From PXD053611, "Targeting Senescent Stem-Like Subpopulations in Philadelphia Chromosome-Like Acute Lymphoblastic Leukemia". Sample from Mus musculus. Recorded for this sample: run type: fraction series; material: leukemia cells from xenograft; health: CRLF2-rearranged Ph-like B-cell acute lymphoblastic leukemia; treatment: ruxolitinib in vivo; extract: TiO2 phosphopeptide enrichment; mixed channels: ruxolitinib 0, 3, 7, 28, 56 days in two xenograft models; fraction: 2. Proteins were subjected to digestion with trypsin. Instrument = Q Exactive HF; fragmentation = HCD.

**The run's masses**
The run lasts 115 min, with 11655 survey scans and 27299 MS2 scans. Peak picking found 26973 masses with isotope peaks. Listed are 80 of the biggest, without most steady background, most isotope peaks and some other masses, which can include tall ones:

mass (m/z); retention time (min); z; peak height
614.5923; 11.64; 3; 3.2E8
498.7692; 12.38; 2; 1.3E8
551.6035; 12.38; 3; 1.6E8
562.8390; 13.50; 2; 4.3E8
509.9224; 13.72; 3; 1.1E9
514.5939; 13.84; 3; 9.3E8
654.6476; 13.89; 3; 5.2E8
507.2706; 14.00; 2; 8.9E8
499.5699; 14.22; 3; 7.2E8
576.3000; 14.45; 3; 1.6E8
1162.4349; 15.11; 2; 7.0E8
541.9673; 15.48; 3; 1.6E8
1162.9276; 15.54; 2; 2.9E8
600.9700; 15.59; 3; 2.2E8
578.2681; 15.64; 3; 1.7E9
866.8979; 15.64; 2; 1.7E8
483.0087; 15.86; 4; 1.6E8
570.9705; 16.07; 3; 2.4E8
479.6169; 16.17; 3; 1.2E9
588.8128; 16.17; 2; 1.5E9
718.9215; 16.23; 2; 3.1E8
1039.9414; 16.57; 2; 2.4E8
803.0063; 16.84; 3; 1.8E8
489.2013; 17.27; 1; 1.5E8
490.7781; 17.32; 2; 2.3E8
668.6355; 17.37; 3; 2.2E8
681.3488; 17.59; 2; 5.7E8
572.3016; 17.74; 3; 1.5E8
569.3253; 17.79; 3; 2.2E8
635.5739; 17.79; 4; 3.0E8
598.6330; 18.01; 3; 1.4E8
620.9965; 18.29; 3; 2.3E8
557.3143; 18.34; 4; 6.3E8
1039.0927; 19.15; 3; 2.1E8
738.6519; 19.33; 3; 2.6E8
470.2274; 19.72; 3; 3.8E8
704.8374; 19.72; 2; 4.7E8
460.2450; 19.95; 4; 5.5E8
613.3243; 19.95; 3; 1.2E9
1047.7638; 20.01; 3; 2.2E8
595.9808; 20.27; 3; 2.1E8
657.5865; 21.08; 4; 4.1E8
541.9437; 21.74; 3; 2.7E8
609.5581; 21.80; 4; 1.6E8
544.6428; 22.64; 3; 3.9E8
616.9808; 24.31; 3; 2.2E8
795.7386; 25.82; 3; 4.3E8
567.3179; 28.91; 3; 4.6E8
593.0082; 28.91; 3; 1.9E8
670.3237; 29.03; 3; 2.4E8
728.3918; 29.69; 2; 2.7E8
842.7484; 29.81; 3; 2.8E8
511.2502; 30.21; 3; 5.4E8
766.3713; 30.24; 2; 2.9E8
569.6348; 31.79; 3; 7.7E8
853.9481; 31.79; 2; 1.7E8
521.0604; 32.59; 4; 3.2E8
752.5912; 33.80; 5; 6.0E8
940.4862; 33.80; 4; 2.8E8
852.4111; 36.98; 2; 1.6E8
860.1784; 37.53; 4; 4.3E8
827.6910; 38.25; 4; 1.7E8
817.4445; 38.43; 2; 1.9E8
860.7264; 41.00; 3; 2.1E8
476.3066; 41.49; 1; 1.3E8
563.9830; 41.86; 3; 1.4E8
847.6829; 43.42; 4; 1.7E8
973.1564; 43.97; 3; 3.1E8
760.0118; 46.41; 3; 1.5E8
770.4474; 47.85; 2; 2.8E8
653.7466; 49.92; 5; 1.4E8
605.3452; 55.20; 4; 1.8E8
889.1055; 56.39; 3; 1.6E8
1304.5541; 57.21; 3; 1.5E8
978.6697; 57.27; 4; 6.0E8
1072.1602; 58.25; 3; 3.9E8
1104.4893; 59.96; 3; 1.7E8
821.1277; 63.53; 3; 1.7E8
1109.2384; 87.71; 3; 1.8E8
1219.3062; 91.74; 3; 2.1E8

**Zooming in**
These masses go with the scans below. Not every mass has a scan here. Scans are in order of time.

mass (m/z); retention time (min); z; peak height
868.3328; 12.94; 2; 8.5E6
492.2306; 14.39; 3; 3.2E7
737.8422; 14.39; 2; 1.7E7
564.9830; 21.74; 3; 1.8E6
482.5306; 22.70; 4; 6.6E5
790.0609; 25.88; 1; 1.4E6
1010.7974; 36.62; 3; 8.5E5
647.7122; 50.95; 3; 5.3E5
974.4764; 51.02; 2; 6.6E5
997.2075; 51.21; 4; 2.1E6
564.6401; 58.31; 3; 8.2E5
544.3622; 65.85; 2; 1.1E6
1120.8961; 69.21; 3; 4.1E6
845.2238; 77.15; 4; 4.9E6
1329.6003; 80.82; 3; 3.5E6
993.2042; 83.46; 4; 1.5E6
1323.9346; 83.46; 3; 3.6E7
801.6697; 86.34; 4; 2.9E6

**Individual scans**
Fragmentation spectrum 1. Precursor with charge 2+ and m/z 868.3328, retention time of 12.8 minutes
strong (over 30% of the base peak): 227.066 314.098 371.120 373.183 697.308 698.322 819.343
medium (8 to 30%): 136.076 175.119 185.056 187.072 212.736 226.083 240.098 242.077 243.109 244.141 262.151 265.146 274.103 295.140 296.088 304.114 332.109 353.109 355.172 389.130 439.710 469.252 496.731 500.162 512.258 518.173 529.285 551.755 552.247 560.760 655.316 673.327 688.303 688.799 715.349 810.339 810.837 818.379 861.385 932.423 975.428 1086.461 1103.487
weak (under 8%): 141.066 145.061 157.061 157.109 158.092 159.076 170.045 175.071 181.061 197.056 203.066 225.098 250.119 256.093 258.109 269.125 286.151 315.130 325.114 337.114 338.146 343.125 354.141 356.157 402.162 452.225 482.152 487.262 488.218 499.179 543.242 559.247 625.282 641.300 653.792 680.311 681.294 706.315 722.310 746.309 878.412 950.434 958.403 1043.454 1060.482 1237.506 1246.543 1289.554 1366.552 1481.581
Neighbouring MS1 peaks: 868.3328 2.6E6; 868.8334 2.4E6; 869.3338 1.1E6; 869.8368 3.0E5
Assignments: 136.076 [Imm-Y] | 145.061 [internal-SG] | 157.109 [y1-H2O] | 158.092 [y1-NH3] | 159.076 [internal-GE-CO] | 175.071 [internal-DS-CO] | 175.119 [y1] | 185.056 [internal-DS-H2O] | 187.072 [internal-GE] | 203.066 [internal-DS] | 227.066 [b2-H2O] | 240.098 [internal-EQ-H2O] | 243.109 [internal-QN] | 244.141 [y2-H3PO4] | 256.093 [internal-SGE-H2O] | 258.109 [internal-EQ] | 274.103 [internal-SGE] | 286.151 [internal-ER] | 304.114 [a3] | 314.098 [b3-H2O] | 315.130 [internal-GEQ] | 332.109 [b3] | 371.120 [b4-H2O] | 373.183 [y3-H3PO4] | 389.130 [b4] | 402.162 [internal-SGEQ] | 439.710 [y7-H3PO4 2+] | 496.731 [y8-H3PO4 2+] | 500.162 [b5-H2O] | 518.173 [b5] | 529.285 [y4-H3PO4] | 560.760 [y9-H3PO4 2+] | 625.282 [y10-H3PO4 2+] | 653.792 [y11-H3PO4 2+] | 697.308 [y12-H3PO4 2+] | 715.349 [y6-H3PO4] | 819.343 [prec-H3PO4 2+] | 878.412 [y7-H3PO4]
Possible peptides:
#1 [Acetyl]-SDSGEQNYGERES[Phospho]R | 99%

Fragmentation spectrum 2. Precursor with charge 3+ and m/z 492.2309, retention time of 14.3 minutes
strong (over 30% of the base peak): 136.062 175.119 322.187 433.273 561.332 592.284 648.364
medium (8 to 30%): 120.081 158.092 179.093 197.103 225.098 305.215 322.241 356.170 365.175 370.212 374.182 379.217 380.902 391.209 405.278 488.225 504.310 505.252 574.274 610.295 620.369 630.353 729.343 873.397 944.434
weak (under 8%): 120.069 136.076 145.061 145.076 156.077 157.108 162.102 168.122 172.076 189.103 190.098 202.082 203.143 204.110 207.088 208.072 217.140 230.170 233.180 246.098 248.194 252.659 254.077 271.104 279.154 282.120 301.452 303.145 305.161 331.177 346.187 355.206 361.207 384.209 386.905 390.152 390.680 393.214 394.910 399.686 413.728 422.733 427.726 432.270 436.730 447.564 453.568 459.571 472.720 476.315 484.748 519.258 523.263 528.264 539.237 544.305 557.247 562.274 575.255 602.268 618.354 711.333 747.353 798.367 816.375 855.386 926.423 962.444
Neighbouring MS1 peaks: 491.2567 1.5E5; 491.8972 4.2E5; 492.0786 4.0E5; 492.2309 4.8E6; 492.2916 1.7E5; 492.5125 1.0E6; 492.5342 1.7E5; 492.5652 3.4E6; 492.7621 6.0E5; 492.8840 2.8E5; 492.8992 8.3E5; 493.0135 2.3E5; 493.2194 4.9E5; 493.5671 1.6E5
Assignments: 120.081 [Imm-F] | 145.061 [internal-GS] | 157.108 [y1-H2O] | 158.092 [y1-NH3] | 175.119 [y1] | 197.103 [internal-SH-CO] | 202.082 [internal-SN] | 207.088 [internal-SH-H2O] | 225.098 [internal-SH] | 282.120 [internal-GSH] | 305.161 [y2-NH3] | 305.215 [whole tag] | 322.187 [y2] | 365.175 [y6-H3PO4 2+] | 384.209 [b5-H2O 2+] | 391.209 [y3-H3PO4] | 393.214 [b5 2+] | 405.278 [a1] | 427.726 [b6-H2O 2+] | 433.273 [b1] | 436.730 [b6 2+] | 459.571 [prec-H3PO4 3+] | 472.720 [y9-H3PO4 2+] | 476.315 [a2] | 484.748 [b7-H2O 2+] | 504.310 [b2] | 505.252 [y4-H3PO4] | 528.264 [b8-H3PO4 2+] | 544.305 [b3-NH3] | 561.332 [b3] | 592.284 [y5-H3PO4] | 620.369 [a4] | 630.353 [b4-H2O] | 648.364 [b4] | 729.343 [y6-H3PO4] | 816.375 [y7-H3PO4] | 873.397 [y8-H3PO4] | 944.434 [y9-H3PO4]
Possible peptides:
#1 [TMTpro]-QAGSHSNS[Phospho]FR | 85%
#2 [TMTpro]-QAGSHS[Phospho]NSFR | 15%
These differ only in where the modification sits.

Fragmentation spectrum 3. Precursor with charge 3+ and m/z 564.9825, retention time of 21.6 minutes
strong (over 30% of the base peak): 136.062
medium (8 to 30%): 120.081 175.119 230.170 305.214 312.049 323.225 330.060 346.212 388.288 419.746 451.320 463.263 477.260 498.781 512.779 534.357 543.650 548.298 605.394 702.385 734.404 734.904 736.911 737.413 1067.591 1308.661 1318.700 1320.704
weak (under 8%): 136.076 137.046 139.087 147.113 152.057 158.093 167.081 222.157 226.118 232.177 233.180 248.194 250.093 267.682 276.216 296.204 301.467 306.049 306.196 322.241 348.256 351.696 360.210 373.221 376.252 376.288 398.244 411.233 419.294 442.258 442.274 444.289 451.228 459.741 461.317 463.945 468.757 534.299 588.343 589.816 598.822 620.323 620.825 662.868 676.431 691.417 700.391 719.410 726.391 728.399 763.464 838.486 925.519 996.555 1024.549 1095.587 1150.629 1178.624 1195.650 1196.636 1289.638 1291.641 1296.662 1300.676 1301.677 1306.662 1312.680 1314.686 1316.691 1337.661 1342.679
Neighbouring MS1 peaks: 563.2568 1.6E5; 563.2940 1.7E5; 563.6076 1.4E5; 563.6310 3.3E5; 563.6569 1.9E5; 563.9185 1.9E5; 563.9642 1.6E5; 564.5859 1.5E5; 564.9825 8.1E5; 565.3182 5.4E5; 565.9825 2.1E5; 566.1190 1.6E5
Assignments: 120.081 [Imm-F] | 305.214 [whole tag] | 351.696 [b4-NH3 2+] | 360.210 [b4 2+] | 451.320 [y1] | 461.317 [b1] | 477.260 [b6 2+] | 512.779 [b7 2+] | 534.357 [y2-CH4SO] | 543.650 [prec-CH4SO 3+] | 548.298 [b8 2+] | 588.343 [b3-NH3] | 605.394 [y3-CH4SO] | 676.431 [y4-CH4SO] | 691.417 [a4] | 702.385 [b4-NH3] | 719.410 [b4] | 763.464 [y5-CH4SO] | 996.555 [a7] | 1024.549 [b7] | 1067.591 [a8] | 1095.587 [b8] | 1178.624 [b9-CH4SO]
Possible peptides:
#1 [TMTpro]-RSGNFSAAM[Oxidation]K[TMTpro] | 90%

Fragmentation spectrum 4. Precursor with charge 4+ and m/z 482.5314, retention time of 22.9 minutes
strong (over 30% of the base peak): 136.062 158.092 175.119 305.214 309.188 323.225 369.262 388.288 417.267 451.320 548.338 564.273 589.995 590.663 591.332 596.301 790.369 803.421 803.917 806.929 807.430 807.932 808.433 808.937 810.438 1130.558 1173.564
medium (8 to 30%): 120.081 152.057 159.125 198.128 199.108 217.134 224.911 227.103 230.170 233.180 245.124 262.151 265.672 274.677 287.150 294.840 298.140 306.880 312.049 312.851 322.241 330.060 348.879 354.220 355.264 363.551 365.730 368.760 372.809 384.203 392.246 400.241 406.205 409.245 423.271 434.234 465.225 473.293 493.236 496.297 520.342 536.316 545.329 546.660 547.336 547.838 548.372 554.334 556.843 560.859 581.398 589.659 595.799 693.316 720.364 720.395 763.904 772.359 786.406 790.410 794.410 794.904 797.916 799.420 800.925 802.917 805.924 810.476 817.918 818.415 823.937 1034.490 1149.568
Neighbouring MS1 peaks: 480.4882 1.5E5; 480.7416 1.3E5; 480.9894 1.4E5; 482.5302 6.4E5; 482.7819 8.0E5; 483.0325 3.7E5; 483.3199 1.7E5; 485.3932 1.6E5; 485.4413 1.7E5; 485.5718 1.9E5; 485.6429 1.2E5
Assignments: 120.081 [Imm-F] | 158.092 [y1-NH3] | 175.119 [y1] | 245.124 [y2-NH3] | 262.151 [y2] | 298.140 [internal-PEA] | 305.214 [whole tag] | 369.262 [b1 2+] | 406.205 [y4] | 465.225 [y9-NH3 2+] | 493.236 [y5] | 560.859 [b4-NH3 2+] | 564.273 [y6] | 595.799 [y11 2+] | 693.316 [y7] | 772.359 [y8-H2O] | 790.369 [y8] | 1173.564 [y11-NH3]
Possible peptides:
#1 [TMTpro]-K[TMTpro]PFRPEASGSSR | 99%

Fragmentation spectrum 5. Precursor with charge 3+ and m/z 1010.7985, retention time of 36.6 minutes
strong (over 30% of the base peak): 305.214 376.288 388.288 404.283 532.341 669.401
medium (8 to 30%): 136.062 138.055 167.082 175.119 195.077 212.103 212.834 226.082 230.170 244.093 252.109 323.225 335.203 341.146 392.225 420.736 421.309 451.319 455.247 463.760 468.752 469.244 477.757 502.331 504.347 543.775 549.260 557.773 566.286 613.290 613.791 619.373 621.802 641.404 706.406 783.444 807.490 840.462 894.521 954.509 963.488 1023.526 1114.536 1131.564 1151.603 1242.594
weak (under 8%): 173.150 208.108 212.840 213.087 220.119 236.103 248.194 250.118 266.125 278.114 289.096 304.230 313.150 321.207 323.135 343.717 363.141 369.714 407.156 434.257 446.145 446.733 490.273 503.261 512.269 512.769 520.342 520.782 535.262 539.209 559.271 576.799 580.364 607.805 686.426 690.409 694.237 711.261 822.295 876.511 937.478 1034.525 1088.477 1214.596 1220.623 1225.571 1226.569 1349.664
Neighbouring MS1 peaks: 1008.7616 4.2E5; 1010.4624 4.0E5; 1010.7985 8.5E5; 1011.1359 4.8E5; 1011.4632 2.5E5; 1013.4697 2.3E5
Assignments: 212.103 [internal-PN] | 226.082 [internal-NE-H2O] | 244.093 [internal-NE] | 252.109 [internal-HN] | 266.125 [internal-QH] | 289.096 [internal-C[Carbamidomethyl]Q] | 305.214 [whole tag] | 323.135 [internal-PNE-H2O] | 335.203 [b3 2+] | 341.146 [internal-PNE] | 376.288 [a1] | 392.225 [b4 2+] | 404.283 [b1] | 420.736 [b5 2+] | 446.145 [internal-NGNC[Carbamidomethyl]] | 468.752 [b6-H2O 2+] | 469.244 [b6-NH3 2+] | 477.757 [b6 2+] | 502.331 [internal-SK[TMTpro]-H2O] | 504.347 [a2] | 520.342 [internal-SK[TMTpro]] | 532.341 [b2] | 549.260 [b7-NH3 2+] | 557.773 [b7 2+] | 613.290 [b8-NH3 2+] | 613.791 [b8-NH3 2+ iso1] | 619.373 [internal-K[TMTpro]AD] | 621.802 [b8 2+] | 641.404 [a3] | 669.401 [b3] | 690.409 [internal-K[TMTpro]ADA] | 706.406 [internal-SK[TMTpro]AD] | 783.444 [b4] | 807.490 [y5] | 840.462 [b5] | 876.511 [y6-H2O] | 894.521 [y6] | 937.478 [b6-NH3] | 954.509 [b6] | 963.488 [internal-PC[Carbamidomethyl]SK[TMTpro]AD] | 1114.536 [b7] | 1151.603 [y8] | 1214.596 [a8] | 1220.623 [y9-H3PO4] | 1225.571 [b8-NH3] | 1226.569 [b8-NH3 iso1] | 1242.594 [b8] | 1349.664 [y10-H3PO4]
Possible peptides:
#1 [TMTpro]-VQHNGNC[Carbamidomethyl]QPNEES[Phospho]PC[Carbamidomethyl]SK[TMTpro]ADAV isolated at M+1 | 98%

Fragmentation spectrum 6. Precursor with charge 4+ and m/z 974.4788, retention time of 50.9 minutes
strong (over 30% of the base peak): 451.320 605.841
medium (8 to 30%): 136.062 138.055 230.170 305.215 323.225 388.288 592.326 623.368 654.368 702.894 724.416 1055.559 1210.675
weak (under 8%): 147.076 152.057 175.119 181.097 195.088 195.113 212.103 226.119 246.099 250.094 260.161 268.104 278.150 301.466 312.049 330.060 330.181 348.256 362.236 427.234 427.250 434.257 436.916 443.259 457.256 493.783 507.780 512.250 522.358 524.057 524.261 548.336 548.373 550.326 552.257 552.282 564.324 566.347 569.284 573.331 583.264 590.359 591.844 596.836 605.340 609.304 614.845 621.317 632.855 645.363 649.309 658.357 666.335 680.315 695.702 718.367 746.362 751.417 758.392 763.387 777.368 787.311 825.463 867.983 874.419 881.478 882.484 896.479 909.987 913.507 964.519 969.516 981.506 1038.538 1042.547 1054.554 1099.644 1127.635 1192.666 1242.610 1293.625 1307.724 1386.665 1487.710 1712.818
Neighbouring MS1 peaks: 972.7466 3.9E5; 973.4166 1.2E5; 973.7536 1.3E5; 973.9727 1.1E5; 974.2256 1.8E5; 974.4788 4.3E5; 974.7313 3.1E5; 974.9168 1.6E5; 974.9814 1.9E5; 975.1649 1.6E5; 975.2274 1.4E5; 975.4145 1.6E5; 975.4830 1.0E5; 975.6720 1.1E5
Assignments: 195.088 [internal-GH] | 195.113 [internal-PP] | 226.119 [internal-QP] | 305.215 [whole tag] | 434.257 [b1] | 451.320 [y1] | 457.256 [b5 2+] | 512.250 [internal-PPPYG] | 548.336 [y2-H2O] | 552.257 [internal-PPYGH] | 552.282 [internal-PPPPY] | 566.347 [y2] | 573.331 [b2-NH3] | 583.264 [internal-PYGHQ] | 590.359 [b2] | 605.841 [b8-H3PO4 2+] | 609.304 [internal-PPPPYG] | 623.368 [y3] | 649.309 [internal-PPPYGH] | 654.368 [b9-H3PO4 2+] | 680.315 [internal-PPYGHQ] | 702.894 [b10-H3PO4 2+] | 724.416 [y4] | 751.417 [b11-H3PO4 2+] | 825.463 [y5] | 881.478 [b13-H3PO4 2+] | 882.484 [y6] | 896.479 [b5-NH3] | 909.987 [b14-H3PO4 2+] | 913.507 [b5] | 969.516 [y7] | 1038.538 [y8-H2O] | 1042.547 [b16-H3PO4 2+] | 1210.675 [b8-H3PO4] | 1242.610 [y10] | 1293.625 [y23 2+] | 1307.724 [b9-H3PO4] | 1386.665 [y12] | 1487.710 [y13] | 1712.818 [y15]
Possible peptides:
#1 [TMTpro]-ERPPET[Phospho]LTPPPPYGHQPQTGSGESSGTTGDK[TMTpro] isolated at M+1 | 90%

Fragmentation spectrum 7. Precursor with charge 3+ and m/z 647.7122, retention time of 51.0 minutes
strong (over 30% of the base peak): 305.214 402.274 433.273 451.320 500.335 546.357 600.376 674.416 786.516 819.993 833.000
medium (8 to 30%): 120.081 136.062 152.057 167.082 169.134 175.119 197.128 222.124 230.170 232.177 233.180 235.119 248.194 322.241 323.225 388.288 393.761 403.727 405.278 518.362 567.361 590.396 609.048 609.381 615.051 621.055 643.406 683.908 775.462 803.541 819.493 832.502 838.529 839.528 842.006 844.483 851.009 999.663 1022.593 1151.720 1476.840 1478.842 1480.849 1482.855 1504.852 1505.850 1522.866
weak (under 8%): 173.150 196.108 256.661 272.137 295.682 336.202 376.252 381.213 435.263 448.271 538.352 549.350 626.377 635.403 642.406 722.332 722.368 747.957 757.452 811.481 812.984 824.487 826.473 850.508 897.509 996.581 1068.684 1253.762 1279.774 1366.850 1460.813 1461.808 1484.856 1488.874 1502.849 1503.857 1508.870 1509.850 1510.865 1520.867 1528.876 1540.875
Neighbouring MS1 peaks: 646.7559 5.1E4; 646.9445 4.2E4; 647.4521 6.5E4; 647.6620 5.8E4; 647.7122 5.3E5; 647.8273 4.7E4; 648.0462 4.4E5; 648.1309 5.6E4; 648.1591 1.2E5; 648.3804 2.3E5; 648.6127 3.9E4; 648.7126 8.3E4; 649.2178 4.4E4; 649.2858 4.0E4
Assignments: 305.214 [whole tag] | 393.761 [y4-NH3 2+] | 402.274 [y4 2+] | 405.278 [a1] | 433.273 [b1] | 451.320 [y1] | 500.335 [y6 2+] | 518.362 [a2] | 546.357 [b2] | 549.350 [internal-PVPVR] | 590.396 [y2-NH3] | 615.051 [prec-H3PO4 3+] | 674.416 [b3] | 757.452 [b4-H2O] | 775.462 [b4] | 786.516 [y4-NH3] | 803.541 [y4] | 844.483 [b5-H3PO4] | 999.663 [y6] | 1068.684 [y7-H3PO4]
Possible peptides:
#1 [TMTpro]-QIQTS[Phospho]PVPVRK[TMTpro] | 99%

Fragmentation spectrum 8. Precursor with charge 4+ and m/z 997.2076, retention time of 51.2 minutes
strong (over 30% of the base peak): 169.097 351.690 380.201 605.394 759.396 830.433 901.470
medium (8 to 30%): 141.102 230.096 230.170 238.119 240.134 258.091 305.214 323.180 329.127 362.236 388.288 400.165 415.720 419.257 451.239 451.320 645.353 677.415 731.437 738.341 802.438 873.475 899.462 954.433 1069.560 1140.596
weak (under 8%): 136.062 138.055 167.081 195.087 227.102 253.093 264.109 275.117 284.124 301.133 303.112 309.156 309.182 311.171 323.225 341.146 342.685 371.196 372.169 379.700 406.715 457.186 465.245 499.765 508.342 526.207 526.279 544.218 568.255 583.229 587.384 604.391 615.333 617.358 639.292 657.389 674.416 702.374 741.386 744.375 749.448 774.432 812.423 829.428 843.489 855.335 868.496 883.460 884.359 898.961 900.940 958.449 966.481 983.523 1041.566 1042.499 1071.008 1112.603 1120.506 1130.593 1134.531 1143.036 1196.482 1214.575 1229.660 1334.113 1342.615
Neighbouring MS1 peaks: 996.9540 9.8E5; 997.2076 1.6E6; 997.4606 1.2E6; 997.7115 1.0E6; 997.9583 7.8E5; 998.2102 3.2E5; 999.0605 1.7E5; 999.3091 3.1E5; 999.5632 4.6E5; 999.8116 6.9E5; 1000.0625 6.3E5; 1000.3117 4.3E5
Assignments: 141.102 [internal-AP-CO] | 169.097 [internal-AP] | 195.087 [internal-HG] | 227.102 [internal-PE] | 230.096 [internal-PC[Carbamidomethyl]-CO] | 240.134 [internal-AAP] | 253.093 [internal-DH] | 258.091 [internal-PC[Carbamidomethyl]] | 284.124 [internal-GPE] | 303.112 [internal-C[Carbamidomethyl]AA] | 305.214 [whole tag] | 311.171 [internal-AAPA] | 329.127 [internal-APC[Carbamidomethyl]] | 341.146 [internal-GPEG] | 362.236 [b1] | 400.165 [internal-FDH] | 419.257 [b2] | 451.320 [y1] | 457.186 [internal-FDHG] | 508.342 [y2] | 544.218 [internal-PC[Carbamidomethyl]AAGS] | 568.255 [internal-PAAPC[Carbamidomethyl]A] | 587.384 [y3-H2O] | 605.394 [y3] | 615.333 [y9-H3PO4 2+] | 617.358 [a4] | 645.353 [b4] | 674.416 [y4-H3PO4] | 702.374 [b5] | 731.437 [y5-H3PO4] | 741.386 [b6-H2O] | 744.375 [y11-H3PO4 2+] | 759.396 [b6] | 802.438 [a7] | 812.423 [b7-H2O] | 830.433 [b7] | 868.496 [y6-H3PO4] | 873.475 [a8] | 883.460 [b8-H2O] | 901.470 [b8] | 966.481 [y6] | 983.523 [y7-H3PO4] | 1041.566 [a10] | 1069.560 [b10] | 1112.603 [a11] | 1130.593 [y8-H3PO4] | 1140.596 [b11] | 1229.660 [y9-H3PO4]
Possible peptides:
#1 [TMTpro]-GGPEGGAAPAAPC[Carbamidomethyl]AAGSGPADTEM[Oxidation]EEVFDHGS[Phospho]PGK[TMTpro] | 99%

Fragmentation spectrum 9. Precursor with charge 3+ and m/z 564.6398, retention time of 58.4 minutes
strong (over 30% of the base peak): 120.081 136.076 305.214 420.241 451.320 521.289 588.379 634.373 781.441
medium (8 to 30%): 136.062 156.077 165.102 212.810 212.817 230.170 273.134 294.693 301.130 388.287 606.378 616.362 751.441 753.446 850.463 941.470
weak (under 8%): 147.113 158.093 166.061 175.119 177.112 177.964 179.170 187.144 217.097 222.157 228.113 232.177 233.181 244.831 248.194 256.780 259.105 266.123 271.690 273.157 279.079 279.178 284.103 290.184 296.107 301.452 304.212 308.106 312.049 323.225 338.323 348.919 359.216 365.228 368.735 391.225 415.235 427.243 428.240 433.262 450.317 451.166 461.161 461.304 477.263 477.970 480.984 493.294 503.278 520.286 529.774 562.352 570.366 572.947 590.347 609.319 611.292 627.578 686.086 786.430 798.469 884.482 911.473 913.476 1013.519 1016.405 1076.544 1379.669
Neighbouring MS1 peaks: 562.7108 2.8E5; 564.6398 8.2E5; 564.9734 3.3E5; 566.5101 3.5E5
Assignments: 120.081 [Imm-F] | 136.076 [Imm-Y] | 273.134 [internal-YH-CO] | 294.693 [y2 2+] | 301.130 [internal-YH] | 305.214 [whole tag] | 308.106 [internal-FC[Carbamidomethyl]] | 420.241 [b1] | 451.320 [y1] | 461.161 [internal-C[Carbamidomethyl]YH] | 493.294 [a2] | 503.278 [b2-H2O] | 521.289 [b2] | 529.774 [y5 2+] | 570.366 [y2-H2O] | 588.379 [y2] | 606.378 [a3] | 616.362 [b3-H2O] | 634.373 [b3] | 751.441 [y3] | 753.446 [a4] | 781.441 [b4] | 911.473 [y4] | 913.476 [a5] | 941.470 [b5]
Possible peptides:
#1 [TMTpro]-DTLFC[Carbamidomethyl]YHK[TMTpro] | 99%

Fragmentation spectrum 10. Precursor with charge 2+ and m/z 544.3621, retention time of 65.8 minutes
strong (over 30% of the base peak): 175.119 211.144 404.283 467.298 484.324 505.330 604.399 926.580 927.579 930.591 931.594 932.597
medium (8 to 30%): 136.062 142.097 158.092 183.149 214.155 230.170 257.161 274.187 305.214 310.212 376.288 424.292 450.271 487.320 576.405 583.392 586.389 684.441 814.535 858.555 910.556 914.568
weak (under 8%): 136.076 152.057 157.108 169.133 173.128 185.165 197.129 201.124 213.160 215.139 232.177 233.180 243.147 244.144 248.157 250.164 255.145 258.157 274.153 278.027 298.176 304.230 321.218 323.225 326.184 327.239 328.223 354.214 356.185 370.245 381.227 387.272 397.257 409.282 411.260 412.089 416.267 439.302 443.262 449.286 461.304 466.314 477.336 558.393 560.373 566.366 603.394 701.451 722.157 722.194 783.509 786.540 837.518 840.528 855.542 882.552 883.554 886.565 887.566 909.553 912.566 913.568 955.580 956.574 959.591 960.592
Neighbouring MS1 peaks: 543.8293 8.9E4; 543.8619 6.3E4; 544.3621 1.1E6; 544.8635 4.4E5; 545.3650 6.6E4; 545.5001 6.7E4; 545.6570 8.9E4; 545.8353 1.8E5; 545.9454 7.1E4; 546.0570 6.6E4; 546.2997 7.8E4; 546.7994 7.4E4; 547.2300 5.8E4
Assignments: 157.108 [y1-H2O] | 158.092 [y1-NH3] | 169.133 [internal-VP-CO] | 173.128 [internal-TV-CO] | 175.119 [y1] | 183.149 [internal-PL-CO] | 185.165 [internal-LV-CO] | 197.129 [internal-VP] | 201.124 [internal-TV] | 211.144 [internal-PL] | 213.160 [internal-LV] | 257.161 [y2-NH3] | 274.187 [y2] | 298.176 [internal-TVP] | 305.214 [whole tag] | 310.212 [internal-VPL] | 370.245 [y3-NH3] | 376.288 [a1] | 387.272 [y3] | 404.283 [b1] | 409.282 [internal-VPLV] | 411.260 [internal-TVPL] | 466.314 [y4-H2O] | 467.298 [y4-NH3] | 477.336 [a2] | 484.324 [y4] | 487.320 [b2-H2O] | 505.330 [b2] | 566.366 [y5-NH3] | 576.405 [a3] | 583.392 [y5] | 586.389 [b3-H2O] | 604.399 [b3] | 684.441 [y6] | 701.451 [b4] | 786.540 [a5] | 814.535 [b5]
Possible peptides:
#1 [TMTpro]-VTVPLVR | 99%

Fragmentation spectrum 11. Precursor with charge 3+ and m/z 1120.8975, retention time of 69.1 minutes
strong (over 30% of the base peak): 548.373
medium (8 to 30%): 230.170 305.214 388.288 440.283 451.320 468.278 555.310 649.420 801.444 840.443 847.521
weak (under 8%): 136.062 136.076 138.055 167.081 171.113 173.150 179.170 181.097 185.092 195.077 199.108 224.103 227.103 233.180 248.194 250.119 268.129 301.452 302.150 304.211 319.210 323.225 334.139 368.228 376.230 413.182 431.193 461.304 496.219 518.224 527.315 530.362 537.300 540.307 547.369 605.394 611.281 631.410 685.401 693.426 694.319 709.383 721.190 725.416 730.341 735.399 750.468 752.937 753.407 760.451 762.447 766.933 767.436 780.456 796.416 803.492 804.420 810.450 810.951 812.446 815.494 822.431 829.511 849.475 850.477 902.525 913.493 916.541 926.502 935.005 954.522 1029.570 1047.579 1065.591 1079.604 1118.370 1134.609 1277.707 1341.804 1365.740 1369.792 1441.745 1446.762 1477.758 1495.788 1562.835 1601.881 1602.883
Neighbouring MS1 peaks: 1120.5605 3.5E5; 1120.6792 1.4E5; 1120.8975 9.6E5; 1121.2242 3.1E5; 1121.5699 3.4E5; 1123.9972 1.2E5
Assignments: 136.076 [Imm-Y] | 167.081 [internal-SP-H2O] | 171.113 [internal-PT-CO] | 181.097 [internal-PT-H2O] | 185.092 [internal-SP] | 199.108 [internal-PT] | 305.214 [whole tag] | 440.283 [a1] | 451.320 [y1] | 468.278 [b1] | 527.315 [a2] | 530.362 [y2-H2O] | 537.300 [b2-H2O] | 540.307 [y7-H3PO4 2+] | 548.373 [y2] | 555.310 [b2] | 631.410 [y3-H2O] | 649.420 [y3] | 685.401 [b7 2+] | 693.426 [internal-PK[TMTpro]Y] | 725.416 [a4] | 735.399 [b4-H2O] | 750.468 [y4] | 753.407 [b4] | 766.933 [b8 2+] | 767.436 [b8 2+ iso1] | 780.456 [internal-SPK[TMTpro]Y] | 801.444 [b9-H3PO4 2+] | 812.446 [a5] | 815.494 [internal-PTSPK[TMTpro]] | 822.431 [b5-H2O] | 829.511 [y5-H2O] | 840.443 [b5] | 847.521 [y5] | 916.541 [y6-H3PO4] | 1079.604 [y7-H3PO4] | 1277.707 [y9-H3PO4] | 1341.804 [a7] | 1369.792 [b7] | 1562.835 [y12-H3PO4] | 1601.881 [b9-H3PO4] | 1602.883 [b9-H3PO4 iso1]
Possible peptides:
#1 [TMTpro]-YSPTSPK[TMTpro]YS[Phospho]PTSPTYS[Phospho]PTTPK[TMTpro] isolated at M+1 | 90%
#2 [TMTpro]-YSPTSPK[TMTpro]YSPTS[Phospho]PTYS[Phospho]PTTPK[TMTpro] isolated at M+1 | 10%
These differ only in where the modification sits.

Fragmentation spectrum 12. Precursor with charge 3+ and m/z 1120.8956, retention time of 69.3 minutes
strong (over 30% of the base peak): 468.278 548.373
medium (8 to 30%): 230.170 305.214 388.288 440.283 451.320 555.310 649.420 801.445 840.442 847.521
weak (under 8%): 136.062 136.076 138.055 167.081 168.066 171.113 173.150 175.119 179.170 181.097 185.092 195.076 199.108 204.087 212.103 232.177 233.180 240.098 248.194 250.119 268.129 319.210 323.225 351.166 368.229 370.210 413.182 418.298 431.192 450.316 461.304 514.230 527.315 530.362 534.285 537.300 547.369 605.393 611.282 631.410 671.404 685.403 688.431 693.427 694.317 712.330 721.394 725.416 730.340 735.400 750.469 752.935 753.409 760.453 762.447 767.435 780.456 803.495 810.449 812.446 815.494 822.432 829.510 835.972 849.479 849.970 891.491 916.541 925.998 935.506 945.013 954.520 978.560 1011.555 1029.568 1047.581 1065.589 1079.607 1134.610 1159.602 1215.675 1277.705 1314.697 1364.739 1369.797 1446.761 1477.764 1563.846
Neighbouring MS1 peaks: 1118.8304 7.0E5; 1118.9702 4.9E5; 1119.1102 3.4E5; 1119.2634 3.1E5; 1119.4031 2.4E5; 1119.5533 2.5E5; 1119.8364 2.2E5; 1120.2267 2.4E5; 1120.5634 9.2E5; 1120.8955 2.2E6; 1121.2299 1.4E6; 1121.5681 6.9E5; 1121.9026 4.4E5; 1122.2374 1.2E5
Assignments: 136.076 [Imm-Y] | 167.081 [internal-SP-H2O] | 171.113 [internal-PT-CO] | 181.097 [internal-PT-H2O] | 185.092 [internal-SP] | 199.108 [internal-PT] | 305.214 [whole tag] | 440.283 [a1] | 451.320 [y1] | 468.278 [b1] | 527.315 [a2] | 530.362 [y2-H2O] | 537.300 [b2-H2O] | 548.373 [y2] | 555.310 [b2] | 631.410 [y3-H2O] | 649.420 [y3] | 685.403 [b7 2+] | 693.427 [internal-PK[TMTpro]Y] | 725.416 [a4] | 735.400 [b4-H2O] | 750.469 [y4] | 753.409 [b4] | 780.456 [internal-SPK[TMTpro]Y] | 801.445 [b9-H3PO4 2+] | 812.446 [a5] | 815.494 [internal-PTSPK[TMTpro]] | 822.432 [b5-H2O] | 829.510 [y5-H2O] | 840.442 [b5] | 847.521 [y5] | 849.970 [b10-H3PO4 2+] | 916.541 [y6-H3PO4] | 978.560 [internal-PTSPK[TMTpro]Y] | 1079.607 [y7-H3PO4] | 1277.705 [y9-H3PO4] | 1364.739 [y10-H3PO4] | 1369.797 [b7]
Possible peptides:
#1 [TMTpro]-YSPTSPK[TMTpro]YS[Phospho]PTSPTYS[Phospho]PTTPK[TMTpro] isolated at M+1 | 95%

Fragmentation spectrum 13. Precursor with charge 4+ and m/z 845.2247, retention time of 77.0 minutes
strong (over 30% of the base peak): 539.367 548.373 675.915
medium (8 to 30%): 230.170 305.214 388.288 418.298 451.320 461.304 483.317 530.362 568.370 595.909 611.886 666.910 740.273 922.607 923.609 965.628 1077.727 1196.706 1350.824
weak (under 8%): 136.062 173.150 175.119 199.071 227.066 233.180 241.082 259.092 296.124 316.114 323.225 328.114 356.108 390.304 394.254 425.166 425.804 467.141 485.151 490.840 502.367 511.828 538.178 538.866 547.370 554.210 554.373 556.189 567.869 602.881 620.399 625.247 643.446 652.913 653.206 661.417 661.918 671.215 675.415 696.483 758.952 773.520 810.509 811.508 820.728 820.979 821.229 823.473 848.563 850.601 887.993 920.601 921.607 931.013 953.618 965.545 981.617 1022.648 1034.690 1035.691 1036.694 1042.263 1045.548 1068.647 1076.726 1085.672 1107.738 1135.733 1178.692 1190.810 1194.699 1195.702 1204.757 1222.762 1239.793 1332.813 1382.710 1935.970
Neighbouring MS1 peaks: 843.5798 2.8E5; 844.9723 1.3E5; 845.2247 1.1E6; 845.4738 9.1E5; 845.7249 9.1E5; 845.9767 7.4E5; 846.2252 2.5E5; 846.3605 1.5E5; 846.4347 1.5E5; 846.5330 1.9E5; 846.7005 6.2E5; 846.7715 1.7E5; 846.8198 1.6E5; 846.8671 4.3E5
Assignments: 241.082 [internal-EE-H2O] | 259.092 [internal-EE] | 305.214 [whole tag] | 316.114 [internal-EAD] | 390.304 [a1] | 418.298 [b1] | 425.804 [b2 2+] | 451.320 [y1] | 483.317 [b3 2+] | 490.840 [y3 2+] | 511.828 [b4 2+] | 530.362 [y2-H2O] | 539.367 [y4 2+] | 548.373 [y2] | 568.370 [b5 2+] | 595.909 [y5 2+] | 602.881 [b6-H2O 2+] | 611.886 [b6 2+] | 643.446 [internal-IPK[TMTpro]] | 666.910 [b7-H2O 2+] | 675.915 [b7 2+] | 758.952 [b9-H3PO4 2+] | 820.728 [prec-H3PO4 4+] | 820.979 [prec-H3PO4 4+ iso1] | 821.229 [prec-H3PO4 4+ iso2] | 823.473 [b10-H3PO4 2+] | 850.601 [b2] | 887.993 [b11-H3PO4 2+] | 965.545 [y12-H3PO4 2+] | 965.628 [b3] | 1022.648 [b4] | 1045.548 [b14-H3PO4 2+] | 1077.727 [y4] | 1107.738 [a5] | 1135.733 [b5] | 1190.810 [y5] | 1204.757 [b6-H2O] | 1222.762 [b6] | 1332.813 [b7-H2O] | 1350.824 [b7]
Possible peptides:
#1 [TMTpro]-LK[TMTpro]N[Deamidated]GLSQPS[Phospho]EEEADIPK[TMTpro]PK[TMTpro] | 90%

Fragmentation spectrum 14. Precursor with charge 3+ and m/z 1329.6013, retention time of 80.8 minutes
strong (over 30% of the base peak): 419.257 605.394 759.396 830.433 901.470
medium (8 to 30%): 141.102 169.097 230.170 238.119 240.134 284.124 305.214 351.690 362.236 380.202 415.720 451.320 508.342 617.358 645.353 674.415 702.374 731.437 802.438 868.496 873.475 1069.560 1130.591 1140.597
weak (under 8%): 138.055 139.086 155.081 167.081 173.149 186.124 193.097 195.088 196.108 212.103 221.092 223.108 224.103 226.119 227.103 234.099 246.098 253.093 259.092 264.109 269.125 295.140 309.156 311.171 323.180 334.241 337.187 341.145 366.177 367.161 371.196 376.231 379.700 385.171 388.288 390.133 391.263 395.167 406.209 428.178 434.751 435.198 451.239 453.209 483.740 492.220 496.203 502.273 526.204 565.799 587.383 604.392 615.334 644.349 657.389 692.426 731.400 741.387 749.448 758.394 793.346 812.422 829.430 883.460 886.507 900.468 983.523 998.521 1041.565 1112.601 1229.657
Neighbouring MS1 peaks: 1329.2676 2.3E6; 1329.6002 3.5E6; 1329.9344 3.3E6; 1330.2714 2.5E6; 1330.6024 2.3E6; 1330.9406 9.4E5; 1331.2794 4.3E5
Assignments: 141.102 [internal-AP-CO] | 155.081 [internal-GP] | 169.097 [internal-AP] | 195.088 [internal-HG] | 226.119 [internal-GPA] | 227.103 [internal-PE] | 240.134 [internal-AAP] | 253.093 [internal-DH] | 259.092 [internal-EE] | 284.124 [internal-GPE] | 305.214 [whole tag] | 311.171 [internal-AAPA] | 334.241 [a1] | 337.187 [internal-PAAP] | 341.145 [internal-GPEG] | 362.236 [b1] | 385.171 [internal-PADT] | 391.263 [a2] | 406.209 [y5-H2O 2+] | 419.257 [b2] | 434.751 [y6-H3PO4 2+] | 451.320 [y1] | 483.740 [y6 2+] | 508.342 [y2] | 565.799 [y8-H3PO4 2+] | 587.383 [y3-H2O] | 605.394 [y3] | 615.334 [y9-H3PO4 2+] | 617.358 [a4] | 645.353 [b4] | 674.415 [y4-H3PO4] | 702.374 [b5] | 731.400 [a6] | 731.437 [y5-H3PO4] | 741.387 [b6-H2O] | 759.396 [b6] | 802.438 [a7] | 812.422 [b7-H2O] | 830.433 [b7] | 868.496 [y6-H3PO4] | 873.475 [a8] | 883.460 [b8-H2O] | 901.470 [b8] | 983.523 [y7-H3PO4] | 998.521 [b9] | 1041.565 [a10] | 1069.560 [b10] | 1112.601 [a11] | 1130.591 [y8-H3PO4] | 1140.597 [b11] | 1229.657 [y9-H3PO4]
Possible peptides:
#1 [TMTpro]-GGPEGGAAPAAPC[Carbamidomethyl]AAGSGPADTEM[Oxidation]EEVFDHGS[Phospho]PGK[TMTpro] isolated at M+1 | 99%

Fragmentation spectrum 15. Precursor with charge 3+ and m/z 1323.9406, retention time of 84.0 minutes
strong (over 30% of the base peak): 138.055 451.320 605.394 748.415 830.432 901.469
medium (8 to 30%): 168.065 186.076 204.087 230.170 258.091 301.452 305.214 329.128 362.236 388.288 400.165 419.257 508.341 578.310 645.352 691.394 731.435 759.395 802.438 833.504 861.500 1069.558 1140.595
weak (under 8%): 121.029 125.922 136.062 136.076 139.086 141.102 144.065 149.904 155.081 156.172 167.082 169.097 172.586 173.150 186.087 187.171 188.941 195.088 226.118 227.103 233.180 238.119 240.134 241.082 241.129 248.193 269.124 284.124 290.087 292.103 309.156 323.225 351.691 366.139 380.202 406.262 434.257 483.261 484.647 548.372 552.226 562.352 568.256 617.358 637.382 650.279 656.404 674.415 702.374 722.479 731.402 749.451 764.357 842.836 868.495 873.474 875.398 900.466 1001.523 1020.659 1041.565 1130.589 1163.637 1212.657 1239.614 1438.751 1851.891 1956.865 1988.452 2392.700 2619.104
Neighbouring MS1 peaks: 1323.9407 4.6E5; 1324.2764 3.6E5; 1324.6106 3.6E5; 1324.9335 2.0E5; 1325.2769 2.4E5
Against scan 8, this peptide measures about 16.00 Da lighter. The peaks in common include scan 8's b6, b7, b8, b10, b11, y1, y2 and y3.
Assignments: 186.087 [internal-GGA] | 226.118 [internal-GPA] | 240.134 [internal-AAP] | 284.124 [internal-GPE] | 305.214 [whole tag] | 329.128 [internal-APC[Carbamidomethyl]] | 362.236 [b1] | 400.165 [internal-AAPC[Carbamidomethyl]] | 419.257 [b2] | 451.320 [y1] | 508.341 [y2] | 568.256 [internal-PAAPC[Carbamidomethyl]A] | 605.394 [y3] | 617.358 [a4] | 645.352 [b4] | 674.415 [y4-H3PO4] | 702.374 [b5] | 731.402 [a6] | 731.435 [y5-H3PO4] | 759.395 [b6] | 802.438 [a7] | 830.432 [b7] | 868.495 [y6-H3PO4] | 873.474 [a8] | 901.469 [b8] | 1041.565 [a10] | 1069.558 [b10] | 1130.589 [y8-H3PO4] | 1140.595 [b11]
Possible peptides:
#1 [TMTpro]-GGPEGGAAPAAPC[Carbamidomethyl]AAGSGPADTEMEEVFDHGS[Phospho]PGK[TMTpro] | 90%

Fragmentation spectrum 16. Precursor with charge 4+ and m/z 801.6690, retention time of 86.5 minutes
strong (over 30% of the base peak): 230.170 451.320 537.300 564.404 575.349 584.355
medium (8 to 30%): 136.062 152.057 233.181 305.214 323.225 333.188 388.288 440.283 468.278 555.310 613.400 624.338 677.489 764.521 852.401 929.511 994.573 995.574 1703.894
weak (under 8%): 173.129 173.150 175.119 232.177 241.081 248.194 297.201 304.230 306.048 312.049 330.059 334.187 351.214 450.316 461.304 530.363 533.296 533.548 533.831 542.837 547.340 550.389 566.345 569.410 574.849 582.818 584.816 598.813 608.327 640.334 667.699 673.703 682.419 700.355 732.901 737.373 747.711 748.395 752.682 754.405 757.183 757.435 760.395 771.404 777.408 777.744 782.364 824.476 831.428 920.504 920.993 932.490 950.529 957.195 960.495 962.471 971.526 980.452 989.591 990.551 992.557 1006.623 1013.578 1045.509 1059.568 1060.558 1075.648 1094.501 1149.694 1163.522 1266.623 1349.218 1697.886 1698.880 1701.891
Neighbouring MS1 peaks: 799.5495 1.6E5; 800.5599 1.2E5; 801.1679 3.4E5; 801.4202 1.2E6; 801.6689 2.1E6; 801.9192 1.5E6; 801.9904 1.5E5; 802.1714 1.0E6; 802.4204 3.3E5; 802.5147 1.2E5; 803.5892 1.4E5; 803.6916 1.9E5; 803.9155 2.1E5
Assignments: 305.214 [whole tag] | 351.214 [internal-PPR] | 440.283 [a1] | 451.320 [y1] | 468.278 [b1] | 530.363 [internal-PK[TMTpro]] | 533.831 [b4-H3PO4 2+] | 537.300 [b2-H3PO4] | 555.310 [y11 3+] | 564.404 [y2] | 582.818 [b4 2+] | 608.327 [internal-PPRWA] | 624.338 [b5-H3PO4 2+] | 677.489 [y3] | 737.373 [internal-PPRWAE] | 754.405 [y10 2+] | 764.521 [y4] | 920.504 [y13-H2O 2+] | 920.993 [y13-NH3 2+] | 929.511 [y13 2+] | 989.591 [y6-NH3] | 1006.623 [y6]
Possible peptides:
#1 [TMTpro]-YS[Phospho]PK[TMTpro]T[Phospho]PPRWAEDQNSLLK[TMTpro] isolated at M+1 | 99%

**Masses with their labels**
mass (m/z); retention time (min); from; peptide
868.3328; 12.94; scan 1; [Acetyl]-SDSGEQNYGERES[Phospho]R
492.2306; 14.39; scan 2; [TMTpro]-QAGSHSNS[Phospho]FR (site uncertain)
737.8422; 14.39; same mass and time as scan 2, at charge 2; [TMTpro]-QAGSHSNS[Phospho]FR (site uncertain)
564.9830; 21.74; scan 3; [TMTpro]-RSGNFSAAM[Oxidation]K[TMTpro]
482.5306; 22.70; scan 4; [TMTpro]-K[TMTpro]PFRPEASGSSR
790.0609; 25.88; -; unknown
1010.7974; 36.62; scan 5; [TMTpro]-VQHNGNC[Carbamidomethyl]QPNEES[Phospho]PC[Carbamidomethyl]SK[TMTpro]ADAV isolated at M+1
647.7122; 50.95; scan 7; [TMTpro]-QIQTS[Phospho]PVPVRK[TMTpro]
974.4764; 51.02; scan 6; [TMTpro]-ERPPET[Phospho]LTPPPPYGHQPQTGSGESSGTTGDK[TMTpro] isolated at M+1
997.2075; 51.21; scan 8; [TMTpro]-GGPEGGAAPAAPC[Carbamidomethyl]AAGSGPADTEM[Oxidation]EEVFDHGS[Phospho]PGK[TMTpro]
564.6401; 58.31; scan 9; [TMTpro]-DTLFC[Carbamidomethyl]YHK[TMTpro]
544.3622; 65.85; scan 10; [TMTpro]-VTVPLVR
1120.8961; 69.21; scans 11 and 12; [TMTpro]-YSPTSPK[TMTpro]YS[Phospho]PTSPTYS[Phospho]PTTPK[TMTpro] isolated at M+1
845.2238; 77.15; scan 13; [TMTpro]-LK[TMTpro]N[Deamidated]GLSQPS[Phospho]EEEADIPK[TMTpro]PK[TMTpro]
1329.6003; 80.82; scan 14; [TMTpro]-GGPEGGAAPAAPC[Carbamidomethyl]AAGSGPADTEM[Oxidation]EEVFDHGS[Phospho]PGK[TMTpro] isolated at M+1
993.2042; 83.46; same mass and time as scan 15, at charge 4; [TMTpro]-GGPEGGAAPAAPC[Carbamidomethyl]AAGSGPADTEMEEVFDHGS[Phospho]PGK[TMTpro]
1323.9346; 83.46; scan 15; [TMTpro]-GGPEGGAAPAAPC[Carbamidomethyl]AAGSGPADTEMEEVFDHGS[Phospho]PGK[TMTpro]
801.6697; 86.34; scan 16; [TMTpro]-YS[Phospho]PK[TMTpro]T[Phospho]PPRWAEDQNSLLK[TMTpro] isolated at M+1